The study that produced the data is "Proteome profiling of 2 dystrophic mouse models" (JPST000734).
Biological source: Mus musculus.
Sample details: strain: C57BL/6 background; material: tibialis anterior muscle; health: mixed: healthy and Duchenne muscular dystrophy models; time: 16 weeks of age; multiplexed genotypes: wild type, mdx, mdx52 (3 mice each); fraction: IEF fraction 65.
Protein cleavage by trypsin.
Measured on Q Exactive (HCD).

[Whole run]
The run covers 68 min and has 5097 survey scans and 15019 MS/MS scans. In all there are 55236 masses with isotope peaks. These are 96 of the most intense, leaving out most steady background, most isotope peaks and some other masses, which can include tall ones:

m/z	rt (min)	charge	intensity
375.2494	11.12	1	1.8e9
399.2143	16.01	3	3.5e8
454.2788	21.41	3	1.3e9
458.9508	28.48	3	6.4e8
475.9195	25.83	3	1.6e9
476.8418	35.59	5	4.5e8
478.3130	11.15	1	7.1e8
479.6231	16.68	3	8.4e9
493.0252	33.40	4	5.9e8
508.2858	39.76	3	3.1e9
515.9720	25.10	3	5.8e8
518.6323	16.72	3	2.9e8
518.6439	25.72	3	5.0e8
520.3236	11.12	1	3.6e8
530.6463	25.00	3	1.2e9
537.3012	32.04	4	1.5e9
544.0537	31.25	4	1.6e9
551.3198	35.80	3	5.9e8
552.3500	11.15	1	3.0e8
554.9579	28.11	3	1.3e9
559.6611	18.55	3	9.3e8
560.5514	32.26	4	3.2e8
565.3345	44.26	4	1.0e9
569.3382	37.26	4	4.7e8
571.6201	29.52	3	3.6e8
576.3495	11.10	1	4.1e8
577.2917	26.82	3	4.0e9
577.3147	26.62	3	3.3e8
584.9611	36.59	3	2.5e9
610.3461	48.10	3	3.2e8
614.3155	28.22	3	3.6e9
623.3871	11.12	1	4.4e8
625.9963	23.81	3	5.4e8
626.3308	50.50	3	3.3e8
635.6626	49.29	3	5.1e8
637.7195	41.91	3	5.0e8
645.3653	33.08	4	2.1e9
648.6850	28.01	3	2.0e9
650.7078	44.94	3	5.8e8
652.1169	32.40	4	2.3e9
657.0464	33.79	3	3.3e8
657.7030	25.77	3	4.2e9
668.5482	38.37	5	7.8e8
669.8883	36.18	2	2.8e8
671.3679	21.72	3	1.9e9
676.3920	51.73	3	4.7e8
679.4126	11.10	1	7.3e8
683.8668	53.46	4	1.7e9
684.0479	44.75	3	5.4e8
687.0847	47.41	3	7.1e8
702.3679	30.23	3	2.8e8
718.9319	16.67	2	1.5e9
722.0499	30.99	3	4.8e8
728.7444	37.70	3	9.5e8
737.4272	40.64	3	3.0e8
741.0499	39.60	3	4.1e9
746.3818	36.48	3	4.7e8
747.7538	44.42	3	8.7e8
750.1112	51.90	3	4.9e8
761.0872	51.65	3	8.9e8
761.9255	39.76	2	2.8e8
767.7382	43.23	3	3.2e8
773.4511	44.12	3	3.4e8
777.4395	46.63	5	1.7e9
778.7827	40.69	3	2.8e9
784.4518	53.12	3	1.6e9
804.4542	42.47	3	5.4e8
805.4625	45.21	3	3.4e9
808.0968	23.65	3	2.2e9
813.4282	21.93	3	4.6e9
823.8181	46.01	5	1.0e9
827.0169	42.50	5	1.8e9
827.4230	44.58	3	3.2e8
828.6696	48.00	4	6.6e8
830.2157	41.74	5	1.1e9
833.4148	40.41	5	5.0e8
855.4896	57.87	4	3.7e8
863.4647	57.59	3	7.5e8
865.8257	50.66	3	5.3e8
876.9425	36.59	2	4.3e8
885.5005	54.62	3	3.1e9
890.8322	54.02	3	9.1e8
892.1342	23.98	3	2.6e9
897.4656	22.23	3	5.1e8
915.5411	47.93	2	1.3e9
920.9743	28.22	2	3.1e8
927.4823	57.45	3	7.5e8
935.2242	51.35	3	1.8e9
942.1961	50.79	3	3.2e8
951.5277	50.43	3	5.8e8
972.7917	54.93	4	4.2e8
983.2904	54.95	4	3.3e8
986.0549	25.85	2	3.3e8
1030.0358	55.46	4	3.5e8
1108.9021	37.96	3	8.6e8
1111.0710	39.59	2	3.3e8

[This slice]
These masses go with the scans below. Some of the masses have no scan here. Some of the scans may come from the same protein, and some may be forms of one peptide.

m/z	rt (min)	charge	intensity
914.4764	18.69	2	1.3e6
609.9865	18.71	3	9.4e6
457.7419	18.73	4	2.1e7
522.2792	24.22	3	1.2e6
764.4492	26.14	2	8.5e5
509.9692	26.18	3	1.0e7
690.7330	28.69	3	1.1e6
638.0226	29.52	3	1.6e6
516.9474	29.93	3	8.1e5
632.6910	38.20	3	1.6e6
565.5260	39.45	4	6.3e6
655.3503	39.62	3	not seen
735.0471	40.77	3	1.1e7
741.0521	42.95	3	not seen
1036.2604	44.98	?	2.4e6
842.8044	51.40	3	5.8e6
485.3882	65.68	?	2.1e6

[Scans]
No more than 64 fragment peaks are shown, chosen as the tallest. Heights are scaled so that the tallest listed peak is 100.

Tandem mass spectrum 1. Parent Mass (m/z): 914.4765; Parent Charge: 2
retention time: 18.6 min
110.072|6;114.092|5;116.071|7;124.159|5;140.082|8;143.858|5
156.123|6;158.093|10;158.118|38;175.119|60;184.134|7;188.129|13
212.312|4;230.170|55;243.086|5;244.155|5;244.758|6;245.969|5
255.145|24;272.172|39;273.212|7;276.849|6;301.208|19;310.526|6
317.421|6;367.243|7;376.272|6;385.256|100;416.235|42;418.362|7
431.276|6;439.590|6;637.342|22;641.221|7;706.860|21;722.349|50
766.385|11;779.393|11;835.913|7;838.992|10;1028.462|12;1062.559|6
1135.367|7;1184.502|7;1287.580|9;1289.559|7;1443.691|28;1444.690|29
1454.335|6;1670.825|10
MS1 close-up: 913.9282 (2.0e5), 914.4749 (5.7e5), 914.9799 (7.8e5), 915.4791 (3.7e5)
Rank 1: [TMT6plex]-ADC[Carbamidomethyl]K[TMT6plex]EEHDIPR, secure, 99%
Protein: Inorganic pyrophosphatase 2, mitochondrial (Ppa2, Q91VM9)
Explained peaks:
110.07,H immonium
158.09,y(1)-NH3
175.12,y(1)
230.17,cleaved tag
255.15,y(2)-NH3
272.17,y(2)
273.21,a(1)
301.21,b(1)
367.24,y(3)-H2O
385.26,y(3)
416.24,b(2)
637.34,y(5)
706.86,y(9)^2+
722.35,b(8)^2+
766.39,y(6)
1062.56,b(5)
1443.69,b(8)
1444.69,b(8) isotope

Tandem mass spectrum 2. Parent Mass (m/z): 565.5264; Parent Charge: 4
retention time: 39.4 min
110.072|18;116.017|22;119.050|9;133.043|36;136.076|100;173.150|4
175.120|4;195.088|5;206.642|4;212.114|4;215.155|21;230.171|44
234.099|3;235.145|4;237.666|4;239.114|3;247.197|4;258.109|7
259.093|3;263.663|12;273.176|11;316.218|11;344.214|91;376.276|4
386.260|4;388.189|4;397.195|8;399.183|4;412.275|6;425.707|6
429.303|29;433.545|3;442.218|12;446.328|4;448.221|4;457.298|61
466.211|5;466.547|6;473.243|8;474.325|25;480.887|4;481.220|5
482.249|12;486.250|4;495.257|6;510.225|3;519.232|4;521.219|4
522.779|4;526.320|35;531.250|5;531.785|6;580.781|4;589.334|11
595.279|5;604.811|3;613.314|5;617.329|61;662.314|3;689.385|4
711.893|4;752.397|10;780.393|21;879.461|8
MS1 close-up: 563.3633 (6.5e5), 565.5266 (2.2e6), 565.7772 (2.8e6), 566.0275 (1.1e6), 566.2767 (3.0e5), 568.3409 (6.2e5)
Rank 1: [TMT6plex]-NIC[Carbamidomethyl]YVITHGDAK[TMT6plex]DQE + a calcium ion in place of two protons (+37.947 Da) (site open), uncertain, 40%
Protein: Myosin regulatory light chain 11 (Myl11, P97457), if the peptide is right
Explained peaks:
110.07,H immonium
133.04,C(cam) immonium
136.08,Y immonium
195.09,int(HG)
230.17,cleaved tag
239.11,int(TH)
258.11,y(2)-H2O
259.09,y(2)-NH3
316.22,a(1)
344.21,b(1)
429.30,a(2)
457.30,b(2)
589.33,a(3)
617.33,b(3)
752.40,a(4)
780.39,b(4)
879.46,b(5)

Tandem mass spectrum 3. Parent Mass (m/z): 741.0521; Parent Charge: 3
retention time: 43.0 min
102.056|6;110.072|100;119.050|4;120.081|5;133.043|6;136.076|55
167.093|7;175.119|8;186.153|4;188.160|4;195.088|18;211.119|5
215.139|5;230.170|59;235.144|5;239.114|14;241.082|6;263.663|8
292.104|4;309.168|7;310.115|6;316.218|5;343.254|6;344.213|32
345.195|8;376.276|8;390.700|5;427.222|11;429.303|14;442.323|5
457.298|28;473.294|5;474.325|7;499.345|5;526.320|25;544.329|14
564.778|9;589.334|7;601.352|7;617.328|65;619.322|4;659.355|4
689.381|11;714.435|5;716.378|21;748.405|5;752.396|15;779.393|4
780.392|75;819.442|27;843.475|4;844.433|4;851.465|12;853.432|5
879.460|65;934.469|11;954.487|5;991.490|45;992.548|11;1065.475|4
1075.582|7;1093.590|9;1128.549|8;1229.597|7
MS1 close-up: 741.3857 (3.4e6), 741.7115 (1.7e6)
Rank 1: [TMT6plex]-NIC[Carbamidomethyl]YVITHGDAK[TMT6plex]DQE, secure, 99%
Protein: Myosin regulatory light chain 11 (Myl11, P97457)
Explained peaks:
102.06,E immonium
110.07,H immonium
133.04,C(cam) immonium
136.08,Y immonium
167.09,int(HG-CO)
195.09,int(HG)
211.12,int(TH-CO)
215.14,int(IT)
230.17,cleaved tag
239.11,int(TH)
310.12,int(HGD)
316.22,a(1)
344.21,b(1)
429.30,a(2)
457.30,b(2)
473.29,int(K[TMT6plex]D)
544.33,int(DAK[TMT6plex])
564.78,y(8)^2+
589.33,a(3)
601.35,int(K[TMT6plex]DQ)
617.33,b(3)
659.36,int(DAK[TMT6plex]D)
748.41,y(4)
752.40,a(4)
780.39,b(4)
819.44,y(5)
851.47,a(5)
879.46,b(5)
934.47,y(6)
991.49,y(7)
992.55,b(6)
1075.58,b(7)-H2O
1093.59,b(7)
1128.55,y(8)
1229.60,y(9)

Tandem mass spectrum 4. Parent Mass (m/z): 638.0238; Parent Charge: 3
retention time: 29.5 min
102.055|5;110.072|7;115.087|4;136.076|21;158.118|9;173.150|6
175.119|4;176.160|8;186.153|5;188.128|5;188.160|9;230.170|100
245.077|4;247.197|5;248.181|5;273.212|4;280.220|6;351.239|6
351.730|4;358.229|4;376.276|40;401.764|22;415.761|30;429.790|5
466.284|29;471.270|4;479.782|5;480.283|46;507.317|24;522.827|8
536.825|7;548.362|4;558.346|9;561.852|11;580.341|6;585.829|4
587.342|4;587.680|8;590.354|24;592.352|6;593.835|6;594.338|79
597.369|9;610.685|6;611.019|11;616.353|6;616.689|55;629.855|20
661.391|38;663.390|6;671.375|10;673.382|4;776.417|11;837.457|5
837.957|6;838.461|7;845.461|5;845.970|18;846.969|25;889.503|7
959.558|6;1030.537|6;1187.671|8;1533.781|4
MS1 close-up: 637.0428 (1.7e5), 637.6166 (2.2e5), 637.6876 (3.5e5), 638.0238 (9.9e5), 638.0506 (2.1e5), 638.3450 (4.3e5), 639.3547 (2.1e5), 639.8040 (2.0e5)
Rank 1: [TMT6plex]-K[TMT6plex]NEELDAM[Oxidation]MK[TMT6plex], secure, 98%
Protein: Myosin regulatory light chain 11 (Myl11, P97457)
Explained peaks:
102.06,E immonium
230.17,cleaved tag
351.24,b(2)^2+
376.28,y(1)
415.76,b(3)^2+
480.28,b(4)^2+
507.32,y(2)
536.83,b(5)^2+
585.83,b(6)-NH3^2+
590.35,y(3)-CH4SO
594.34,b(6)^2+
616.69,parent-CH4SO^3+
629.86,b(7)^2+
661.39,y(4)-CH4SO
776.42,y(5)-CH4SO
889.50,y(6)-CH4SO
959.56,b(4)
1187.67,b(6)

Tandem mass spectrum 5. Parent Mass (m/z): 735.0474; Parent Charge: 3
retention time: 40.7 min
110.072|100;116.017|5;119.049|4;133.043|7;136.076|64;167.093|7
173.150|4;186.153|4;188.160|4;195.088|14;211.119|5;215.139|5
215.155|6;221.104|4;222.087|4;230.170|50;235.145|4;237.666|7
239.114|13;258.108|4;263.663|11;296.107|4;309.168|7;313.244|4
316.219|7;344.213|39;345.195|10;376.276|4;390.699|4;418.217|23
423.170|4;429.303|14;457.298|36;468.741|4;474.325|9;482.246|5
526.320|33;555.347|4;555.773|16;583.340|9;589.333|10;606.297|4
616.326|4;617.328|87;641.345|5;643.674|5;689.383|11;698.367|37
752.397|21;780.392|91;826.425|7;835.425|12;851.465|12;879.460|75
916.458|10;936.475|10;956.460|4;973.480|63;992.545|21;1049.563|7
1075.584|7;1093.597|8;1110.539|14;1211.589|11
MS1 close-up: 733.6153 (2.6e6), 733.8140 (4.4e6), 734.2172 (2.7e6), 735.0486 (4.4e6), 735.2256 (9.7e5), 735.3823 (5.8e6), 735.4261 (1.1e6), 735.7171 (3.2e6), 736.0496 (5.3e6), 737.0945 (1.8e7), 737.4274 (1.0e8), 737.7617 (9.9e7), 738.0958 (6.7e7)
Rank 1: [TMT6plex]-NIC[Carbamidomethyl]YVITHGD[Dehydrated]AK[TMT6plex]DQE, uncertain, 40%; alternatively [TMT6plex]-NIC[Carbamidomethyl]YVITHGDAK[TMT6plex]D[Dehydrated]QE, uncertain, 40%
Same sequence; the site is what is uncertain.
Protein: Myosin regulatory light chain 11 (Myl11, P97457)
Explained peaks for the leading candidate:
110.07,H immonium
133.04,C(cam) immonium
136.08,Y immonium
167.09,int(HG-CO)
195.09,int(HG)
211.12,int(TH-CO)
215.14,int(IT)
221.10,int(TH-H2O)
230.17,cleaved tag
239.11,int(TH)
258.11,y(2)-H2O
316.22,a(1)
344.21,b(1)
423.17,int(C[Carbamidomethyl]YV)
429.30,a(2)
457.30,b(2)
526.32,int(D[Dehydrated]AK[TMT6plex])
555.77,y(8)^2+
583.34,int(GD[Dehydrated]AK[TMT6plex])
589.33,a(3)
606.30,y(9)^2+
617.33,b(3)
641.35,int(D[Dehydrated]AK[TMT6plex]D)
752.40,a(4)
780.39,b(4)
851.47,a(5)
879.46,b(5)
916.46,y(6)
956.46,y(7)-NH3
973.48,y(7)
992.55,b(6)
1075.58,b(7)-H2O
1093.60,b(7)
1110.54,y(8)
1211.59,y(9)

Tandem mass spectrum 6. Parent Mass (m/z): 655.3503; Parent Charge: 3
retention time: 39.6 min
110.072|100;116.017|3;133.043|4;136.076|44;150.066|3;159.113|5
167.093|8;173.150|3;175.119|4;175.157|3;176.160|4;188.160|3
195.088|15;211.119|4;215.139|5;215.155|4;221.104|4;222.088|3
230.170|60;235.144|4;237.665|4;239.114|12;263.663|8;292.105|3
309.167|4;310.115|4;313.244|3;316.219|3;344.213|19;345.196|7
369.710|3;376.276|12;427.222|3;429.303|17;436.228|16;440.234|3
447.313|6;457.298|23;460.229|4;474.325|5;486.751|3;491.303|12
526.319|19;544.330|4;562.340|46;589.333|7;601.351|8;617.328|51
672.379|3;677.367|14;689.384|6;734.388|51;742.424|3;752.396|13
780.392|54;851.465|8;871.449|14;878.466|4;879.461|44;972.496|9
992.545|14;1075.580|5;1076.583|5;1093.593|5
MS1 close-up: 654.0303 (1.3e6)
Compared with scan 3, this peptide measures about 257.11 Da lighter. Recurring here: that scan's b(1), b(2), b(3), b(4), b(5), b(6) and b(7). Moved by the same mass: that scan's y(4) to 491.30 (y(2) here), y(5) to 562.34 (y(3) here), y(6) to 677.37 (y(4) here), y(7) to 734.39 (y(5) here), y(8) to 871.45 (y(6) here).
Rank 1: [TMT6plex]-NIC[Carbamidomethyl]YVITHGDAK[TMT6plex]D, secure, 99%
Protein: Myosin regulatory light chain 11 (Myl11, P97457)
Explained peaks:
110.07,H immonium
133.04,C(cam) immonium
136.08,Y immonium
167.09,int(HG-CO)
195.09,int(HG)
211.12,int(TH-CO)
215.14,int(IT)
221.10,int(TH-H2O)
230.17,cleaved tag
239.11,int(TH)
310.12,int(HGD)
316.22,a(1)
344.21,b(1)
427.22,y(6)-H2O^2+
429.30,a(2)
436.23,y(6)^2+
457.30,b(2)
486.75,y(7)^2+
491.30,y(2)
544.33,y(3)-H2O
562.34,y(3)
589.33,a(3)
601.35,int(GDAK[TMT6plex])
617.33,b(3)
677.37,y(4)
734.39,y(5)
752.40,a(4)
780.39,b(4)
851.47,a(5)
871.45,y(6)
879.46,b(5)
972.50,y(7)
992.55,b(6)
1075.58,b(7)-H2O
1076.58,b(7)-H2O isotope
1093.59,b(7)

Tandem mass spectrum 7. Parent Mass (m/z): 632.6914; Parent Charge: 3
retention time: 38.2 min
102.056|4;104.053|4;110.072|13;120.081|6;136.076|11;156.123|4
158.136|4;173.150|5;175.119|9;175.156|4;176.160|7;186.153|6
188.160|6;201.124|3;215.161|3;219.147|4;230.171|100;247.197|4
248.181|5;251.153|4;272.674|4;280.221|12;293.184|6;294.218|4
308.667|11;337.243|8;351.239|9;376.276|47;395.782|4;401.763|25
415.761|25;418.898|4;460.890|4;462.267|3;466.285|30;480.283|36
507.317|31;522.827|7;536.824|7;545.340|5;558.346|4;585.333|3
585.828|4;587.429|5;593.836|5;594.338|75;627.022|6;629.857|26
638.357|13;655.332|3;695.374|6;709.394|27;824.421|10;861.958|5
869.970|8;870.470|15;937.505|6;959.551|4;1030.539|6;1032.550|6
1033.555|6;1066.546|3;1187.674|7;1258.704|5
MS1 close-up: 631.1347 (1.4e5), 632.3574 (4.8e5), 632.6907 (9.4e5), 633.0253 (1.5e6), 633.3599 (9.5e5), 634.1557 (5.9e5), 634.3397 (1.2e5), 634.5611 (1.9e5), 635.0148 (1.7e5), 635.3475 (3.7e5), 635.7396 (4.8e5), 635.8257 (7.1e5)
Against scan 4, the neutral mass is about 16.00 Da lighter. Shared peaks include that scan's b(4), b(4)^2+, b(5)^2+, b(6), b(6)^2+, b(7)^2+, y(1) and y(2).
Rank 1: [TMT6plex]-K[TMT6plex]NEELDAMMK[TMT6plex], secure, 99%
Protein: Myosin regulatory light chain 11 (Myl11, P97457)
Explained peaks:
102.06,E immonium
104.05,M immonium
230.17,cleaved tag
294.22,b(1)^2+
351.24,b(2)^2+
376.28,y(1)
415.76,b(3)^2+
480.28,b(4)^2+
507.32,y(2)
536.82,b(5)^2+
585.33,b(6)-H2O^2+
585.83,b(6)-NH3^2+
587.43,b(1)
594.34,b(6)^2+
629.86,b(7)^2+
638.36,y(3)
695.37,b(8)^2+
709.39,y(4)
824.42,y(5)
937.51,y(6)
959.55,b(4)
1066.55,y(7)
1187.67,b(6)
1258.70,b(7)

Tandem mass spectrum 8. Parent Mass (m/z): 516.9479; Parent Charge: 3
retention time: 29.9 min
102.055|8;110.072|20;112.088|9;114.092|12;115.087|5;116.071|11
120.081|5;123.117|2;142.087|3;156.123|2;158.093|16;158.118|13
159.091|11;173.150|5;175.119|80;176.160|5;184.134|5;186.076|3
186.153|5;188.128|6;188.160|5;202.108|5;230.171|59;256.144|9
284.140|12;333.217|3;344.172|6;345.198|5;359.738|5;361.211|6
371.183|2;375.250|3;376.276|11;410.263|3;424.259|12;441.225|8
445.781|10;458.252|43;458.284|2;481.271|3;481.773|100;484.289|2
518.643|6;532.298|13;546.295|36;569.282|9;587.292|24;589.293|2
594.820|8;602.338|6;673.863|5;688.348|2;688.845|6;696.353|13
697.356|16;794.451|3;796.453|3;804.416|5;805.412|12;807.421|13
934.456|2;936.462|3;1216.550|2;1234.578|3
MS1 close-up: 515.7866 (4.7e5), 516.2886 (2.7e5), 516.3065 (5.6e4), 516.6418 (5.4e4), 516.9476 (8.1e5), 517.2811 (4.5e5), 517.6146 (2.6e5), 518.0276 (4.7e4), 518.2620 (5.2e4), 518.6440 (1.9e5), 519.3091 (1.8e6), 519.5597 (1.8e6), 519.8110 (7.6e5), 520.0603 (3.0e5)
Rank 1: [TMT6plex]-MK[TMT6plex]EDEPWR, secure, 99%
Protein: Solute carrier family 12 member 2 (Slc12a2, P55012)
Explained peaks:
102.06,E immonium
112.09,R-NH3 immonium
158.09,y(1)-NH3
159.09,W immonium
175.12,y(1)
230.17,cleaved tag
256.14,int(PW-CO)
284.14,int(PW)
333.22,a(1)
344.17,y(2)-NH3
359.74,b(2)^2+
361.21,b(1)
424.26,b(3)^2+
441.23,y(3)-NH3
458.25,y(3)
481.77,b(4)^2+
546.30,b(5)^2+
569.28,y(4)-H2O
587.29,y(4)
594.82,b(6)^2+
602.34,int(K[TMT6plex]ED)

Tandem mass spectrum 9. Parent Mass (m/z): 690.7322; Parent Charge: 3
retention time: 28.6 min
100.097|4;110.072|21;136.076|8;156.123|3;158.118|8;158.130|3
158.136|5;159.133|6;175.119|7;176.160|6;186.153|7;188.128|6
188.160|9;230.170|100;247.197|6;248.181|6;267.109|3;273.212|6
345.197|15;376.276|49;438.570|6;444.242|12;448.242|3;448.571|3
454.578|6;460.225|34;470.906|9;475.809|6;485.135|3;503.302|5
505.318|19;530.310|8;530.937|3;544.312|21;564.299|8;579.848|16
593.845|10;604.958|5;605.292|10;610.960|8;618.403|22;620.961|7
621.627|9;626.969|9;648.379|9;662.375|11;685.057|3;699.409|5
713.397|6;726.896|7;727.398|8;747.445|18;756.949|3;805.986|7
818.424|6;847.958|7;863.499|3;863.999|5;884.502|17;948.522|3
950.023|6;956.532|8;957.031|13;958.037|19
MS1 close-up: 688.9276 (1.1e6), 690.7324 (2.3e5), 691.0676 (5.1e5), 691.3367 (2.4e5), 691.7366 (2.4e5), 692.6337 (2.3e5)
Rank 1: [TMT6plex]-DDVGK[TMT6plex]NVHELEK[TMT6plex], secure, 99%
Protein: Myosin-11 (Myh11, O08638) (or a close relative)
Explained peaks:
110.07,H immonium
230.17,cleaved tag
345.20,b(1)
376.28,y(1)
460.23,b(2)
505.32,y(2)
544.31,b(6)^2+
593.85,b(7)^2+
618.40,y(3)
662.38,b(8)^2+
685.06,parent-NH3^3+
726.90,b(9)^2+
727.40,b(9)^2+ isotope
747.45,y(4)
805.99,y(10)^2+
847.96,b(11)^2+
863.50,y(11)^2+
864.00,y(11)^2+ isotope
884.50,y(5)

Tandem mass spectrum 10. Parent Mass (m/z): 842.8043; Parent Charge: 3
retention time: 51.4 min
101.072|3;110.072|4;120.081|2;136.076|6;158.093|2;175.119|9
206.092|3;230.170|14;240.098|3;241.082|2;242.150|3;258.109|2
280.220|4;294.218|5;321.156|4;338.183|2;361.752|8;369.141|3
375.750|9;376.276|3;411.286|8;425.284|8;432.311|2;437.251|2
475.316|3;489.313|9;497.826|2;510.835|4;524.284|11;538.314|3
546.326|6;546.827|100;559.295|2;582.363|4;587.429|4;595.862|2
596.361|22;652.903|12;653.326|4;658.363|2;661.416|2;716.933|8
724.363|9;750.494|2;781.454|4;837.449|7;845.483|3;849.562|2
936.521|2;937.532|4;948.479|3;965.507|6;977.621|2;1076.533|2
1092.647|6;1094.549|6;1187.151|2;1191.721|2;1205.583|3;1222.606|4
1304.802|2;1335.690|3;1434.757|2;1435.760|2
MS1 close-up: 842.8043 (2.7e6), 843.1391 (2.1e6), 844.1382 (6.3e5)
Rank 1: [TMT6plex]-K[TMT6plex]YVQDVLQEQLAESVYR, secure, 99%
Protein: Nitric oxide synthase 1 (Nos1, Q9Z0J4)
Explained peaks:
101.07,Q immonium
136.08,Y immonium
158.09,y(1)-NH3
175.12,y(1)
230.17,cleaved tag
240.10,int(QE-H2O)
242.15,int(LQ)
258.11,int(QE)
294.22,b(1)^2+
321.16,y(2)-NH3
338.18,y(2)
375.75,b(2)^2+
425.28,b(3)^2+
437.25,y(3)
489.31,b(4)^2+
524.28,y(4)
538.31,b(5)-NH3^2+
546.83,b(5)^2+
587.43,b(1)
596.36,b(6)^2+
652.90,b(7)^2+
653.33,y(5)
716.93,b(8)^2+
724.36,y(6)
750.49,b(2)
781.45,b(9)^2+
837.45,y(7)
845.48,b(10)^2+
849.56,b(3)
948.48,y(8)-NH3
965.51,y(8)
977.62,b(4)
1076.53,y(9)-H2O
1092.65,b(5)
1094.55,y(9)
1191.72,b(6)
1205.58,y(10)-NH3
1222.61,y(10)
1304.80,b(7)
1335.69,y(11)
1434.76,y(12)
1435.76,y(12) isotope

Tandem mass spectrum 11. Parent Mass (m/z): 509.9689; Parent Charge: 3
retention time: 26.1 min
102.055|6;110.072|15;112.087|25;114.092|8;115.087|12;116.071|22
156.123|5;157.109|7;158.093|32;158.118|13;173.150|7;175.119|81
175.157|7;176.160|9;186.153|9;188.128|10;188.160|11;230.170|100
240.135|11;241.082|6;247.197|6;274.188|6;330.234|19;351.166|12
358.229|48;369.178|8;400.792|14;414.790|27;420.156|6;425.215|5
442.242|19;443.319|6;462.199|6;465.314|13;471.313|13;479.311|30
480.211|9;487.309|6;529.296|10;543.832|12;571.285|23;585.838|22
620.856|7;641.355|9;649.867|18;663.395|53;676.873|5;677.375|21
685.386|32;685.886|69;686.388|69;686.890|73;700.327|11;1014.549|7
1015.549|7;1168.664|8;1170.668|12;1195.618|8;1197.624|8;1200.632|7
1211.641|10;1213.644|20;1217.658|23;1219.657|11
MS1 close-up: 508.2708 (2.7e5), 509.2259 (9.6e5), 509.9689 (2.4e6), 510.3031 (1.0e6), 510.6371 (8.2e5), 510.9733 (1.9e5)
Rank 1: [TMT6plex]-QLK[TMT6plex]EED[Dehydrated]GLR, probable, 85%
Protein: Vesicle-associated membrane protein-associated protein B (Vapb, Q9QY76)
Explained peaks:
102.06,E immonium
112.09,R-NH3 immonium
157.11,y(1)-H2O
158.09,y(1)-NH3
175.12,y(1)
230.17,cleaved tag
330.23,a(1)
358.23,b(1)
414.79,b(3)^2+
425.22,y(4)-NH3
442.24,y(4)
443.32,a(2)
471.31,b(2)
479.31,b(4)^2+
529.30,y(7)^2+
543.83,b(5)^2+
571.29,y(5)
585.84,y(8)^2+
620.86,b(7)^2+
700.33,y(6)
1170.67,y(8)

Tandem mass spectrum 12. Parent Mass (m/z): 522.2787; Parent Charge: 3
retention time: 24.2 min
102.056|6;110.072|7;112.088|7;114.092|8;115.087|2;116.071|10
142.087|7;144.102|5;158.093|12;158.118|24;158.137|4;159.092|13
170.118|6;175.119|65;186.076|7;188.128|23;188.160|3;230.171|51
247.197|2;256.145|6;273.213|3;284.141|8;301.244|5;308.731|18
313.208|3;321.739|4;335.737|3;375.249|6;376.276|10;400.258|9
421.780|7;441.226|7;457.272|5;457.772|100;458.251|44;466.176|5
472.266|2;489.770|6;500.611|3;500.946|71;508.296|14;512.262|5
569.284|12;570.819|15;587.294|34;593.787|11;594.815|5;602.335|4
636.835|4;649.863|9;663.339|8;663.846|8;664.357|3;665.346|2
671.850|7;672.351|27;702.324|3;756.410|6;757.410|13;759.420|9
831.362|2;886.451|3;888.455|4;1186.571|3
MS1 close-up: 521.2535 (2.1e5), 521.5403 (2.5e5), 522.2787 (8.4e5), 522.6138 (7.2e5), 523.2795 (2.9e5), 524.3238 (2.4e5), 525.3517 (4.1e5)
Against scan 8, the neutral mass is about 15.99 Da heavier. Shared peaks include that scan's y(1), y(3) and y(4). Moved by the same mass, divided by the ion's charge: that scan's b(4)^2+ to 489.77.
Rank 1: [TMT6plex]-M[Oxidation]K[TMT6plex]EDEPWR, secure, 99%
Protein: Solute carrier family 12 member 2 (Slc12a2, P55012)
Explained peaks:
102.06,E immonium
112.09,R-NH3 immonium
158.09,y(1)-NH3
159.09,W immonium
175.12,y(1)
230.17,cleaved tag
441.23,y(3)-NH3
458.25,y(3)
489.77,b(4)^2+
500.95,parent-CH4SO^3+
569.28,y(4)-H2O
587.29,y(4)
594.82,y(7)^2+
602.34,int(K[TMT6plex]ED)
702.32,y(5)
831.36,y(6)

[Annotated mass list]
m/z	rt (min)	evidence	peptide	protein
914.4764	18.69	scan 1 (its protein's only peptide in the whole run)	[TMT6plex]-ADC[Carbamidomethyl]K[TMT6plex]EEHDIPR	Ppa2 (rests on one peptide)
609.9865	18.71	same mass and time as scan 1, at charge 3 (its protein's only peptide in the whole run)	[TMT6plex]-ADC[Carbamidomethyl]K[TMT6plex]EEHDIPR	Ppa2 (rests on one peptide)
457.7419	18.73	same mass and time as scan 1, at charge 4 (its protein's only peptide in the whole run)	[TMT6plex]-ADC[Carbamidomethyl]K[TMT6plex]EEHDIPR	Ppa2 (rests on one peptide)
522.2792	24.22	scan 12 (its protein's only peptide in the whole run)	[TMT6plex]-M[Oxidation]K[TMT6plex]EDEPWR	Slc12a2 (rests on one peptide)
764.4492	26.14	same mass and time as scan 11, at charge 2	[TMT6plex]-QLK[TMT6plex]EED[Dehydrated]GLR	Vapb
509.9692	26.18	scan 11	[TMT6plex]-QLK[TMT6plex]EED[Dehydrated]GLR	Vapb
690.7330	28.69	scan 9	[TMT6plex]-DDVGK[TMT6plex]NVHELEK[TMT6plex]	Myh11 (or a close relative)
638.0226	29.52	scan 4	[TMT6plex]-K[TMT6plex]NEELDAM[Oxidation]MK[TMT6plex]	Myl11
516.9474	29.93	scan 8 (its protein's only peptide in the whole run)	[TMT6plex]-MK[TMT6plex]EDEPWR	Slc12a2 (rests on one peptide)
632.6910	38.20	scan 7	[TMT6plex]-K[TMT6plex]NEELDAMMK[TMT6plex]	Myl11
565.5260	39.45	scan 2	[TMT6plex]-NIC[Carbamidomethyl]YVITHGDAK[TMT6plex]DQE plus a calcium ion in place of two protons (+37.947 Da), site not determined (only a guess)	Myl11, if the peptide is right
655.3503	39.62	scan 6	[TMT6plex]-NIC[Carbamidomethyl]YVITHGDAK[TMT6plex]D	Myl11
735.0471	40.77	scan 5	[TMT6plex]-NIC[Carbamidomethyl]YVITHGD[Dehydrated]AK[TMT6plex]DQE (site uncertain)	Myl11
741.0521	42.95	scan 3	[TMT6plex]-NIC[Carbamidomethyl]YVITHGDAK[TMT6plex]DQE	Myl11
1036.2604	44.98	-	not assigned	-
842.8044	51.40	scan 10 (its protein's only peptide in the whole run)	[TMT6plex]-K[TMT6plex]YVQDVLQEQLAESVYR	Nos1 (rests on one peptide)
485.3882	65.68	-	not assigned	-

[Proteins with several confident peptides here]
- Scans 3, 4, 5, 6 and 7: 3 peptides of Myosin regulatory light chain 11 (Myl11, P97457). These scans cover residues 63-72 and 155-169 of its 169 residues. Scan 2 may belong here too.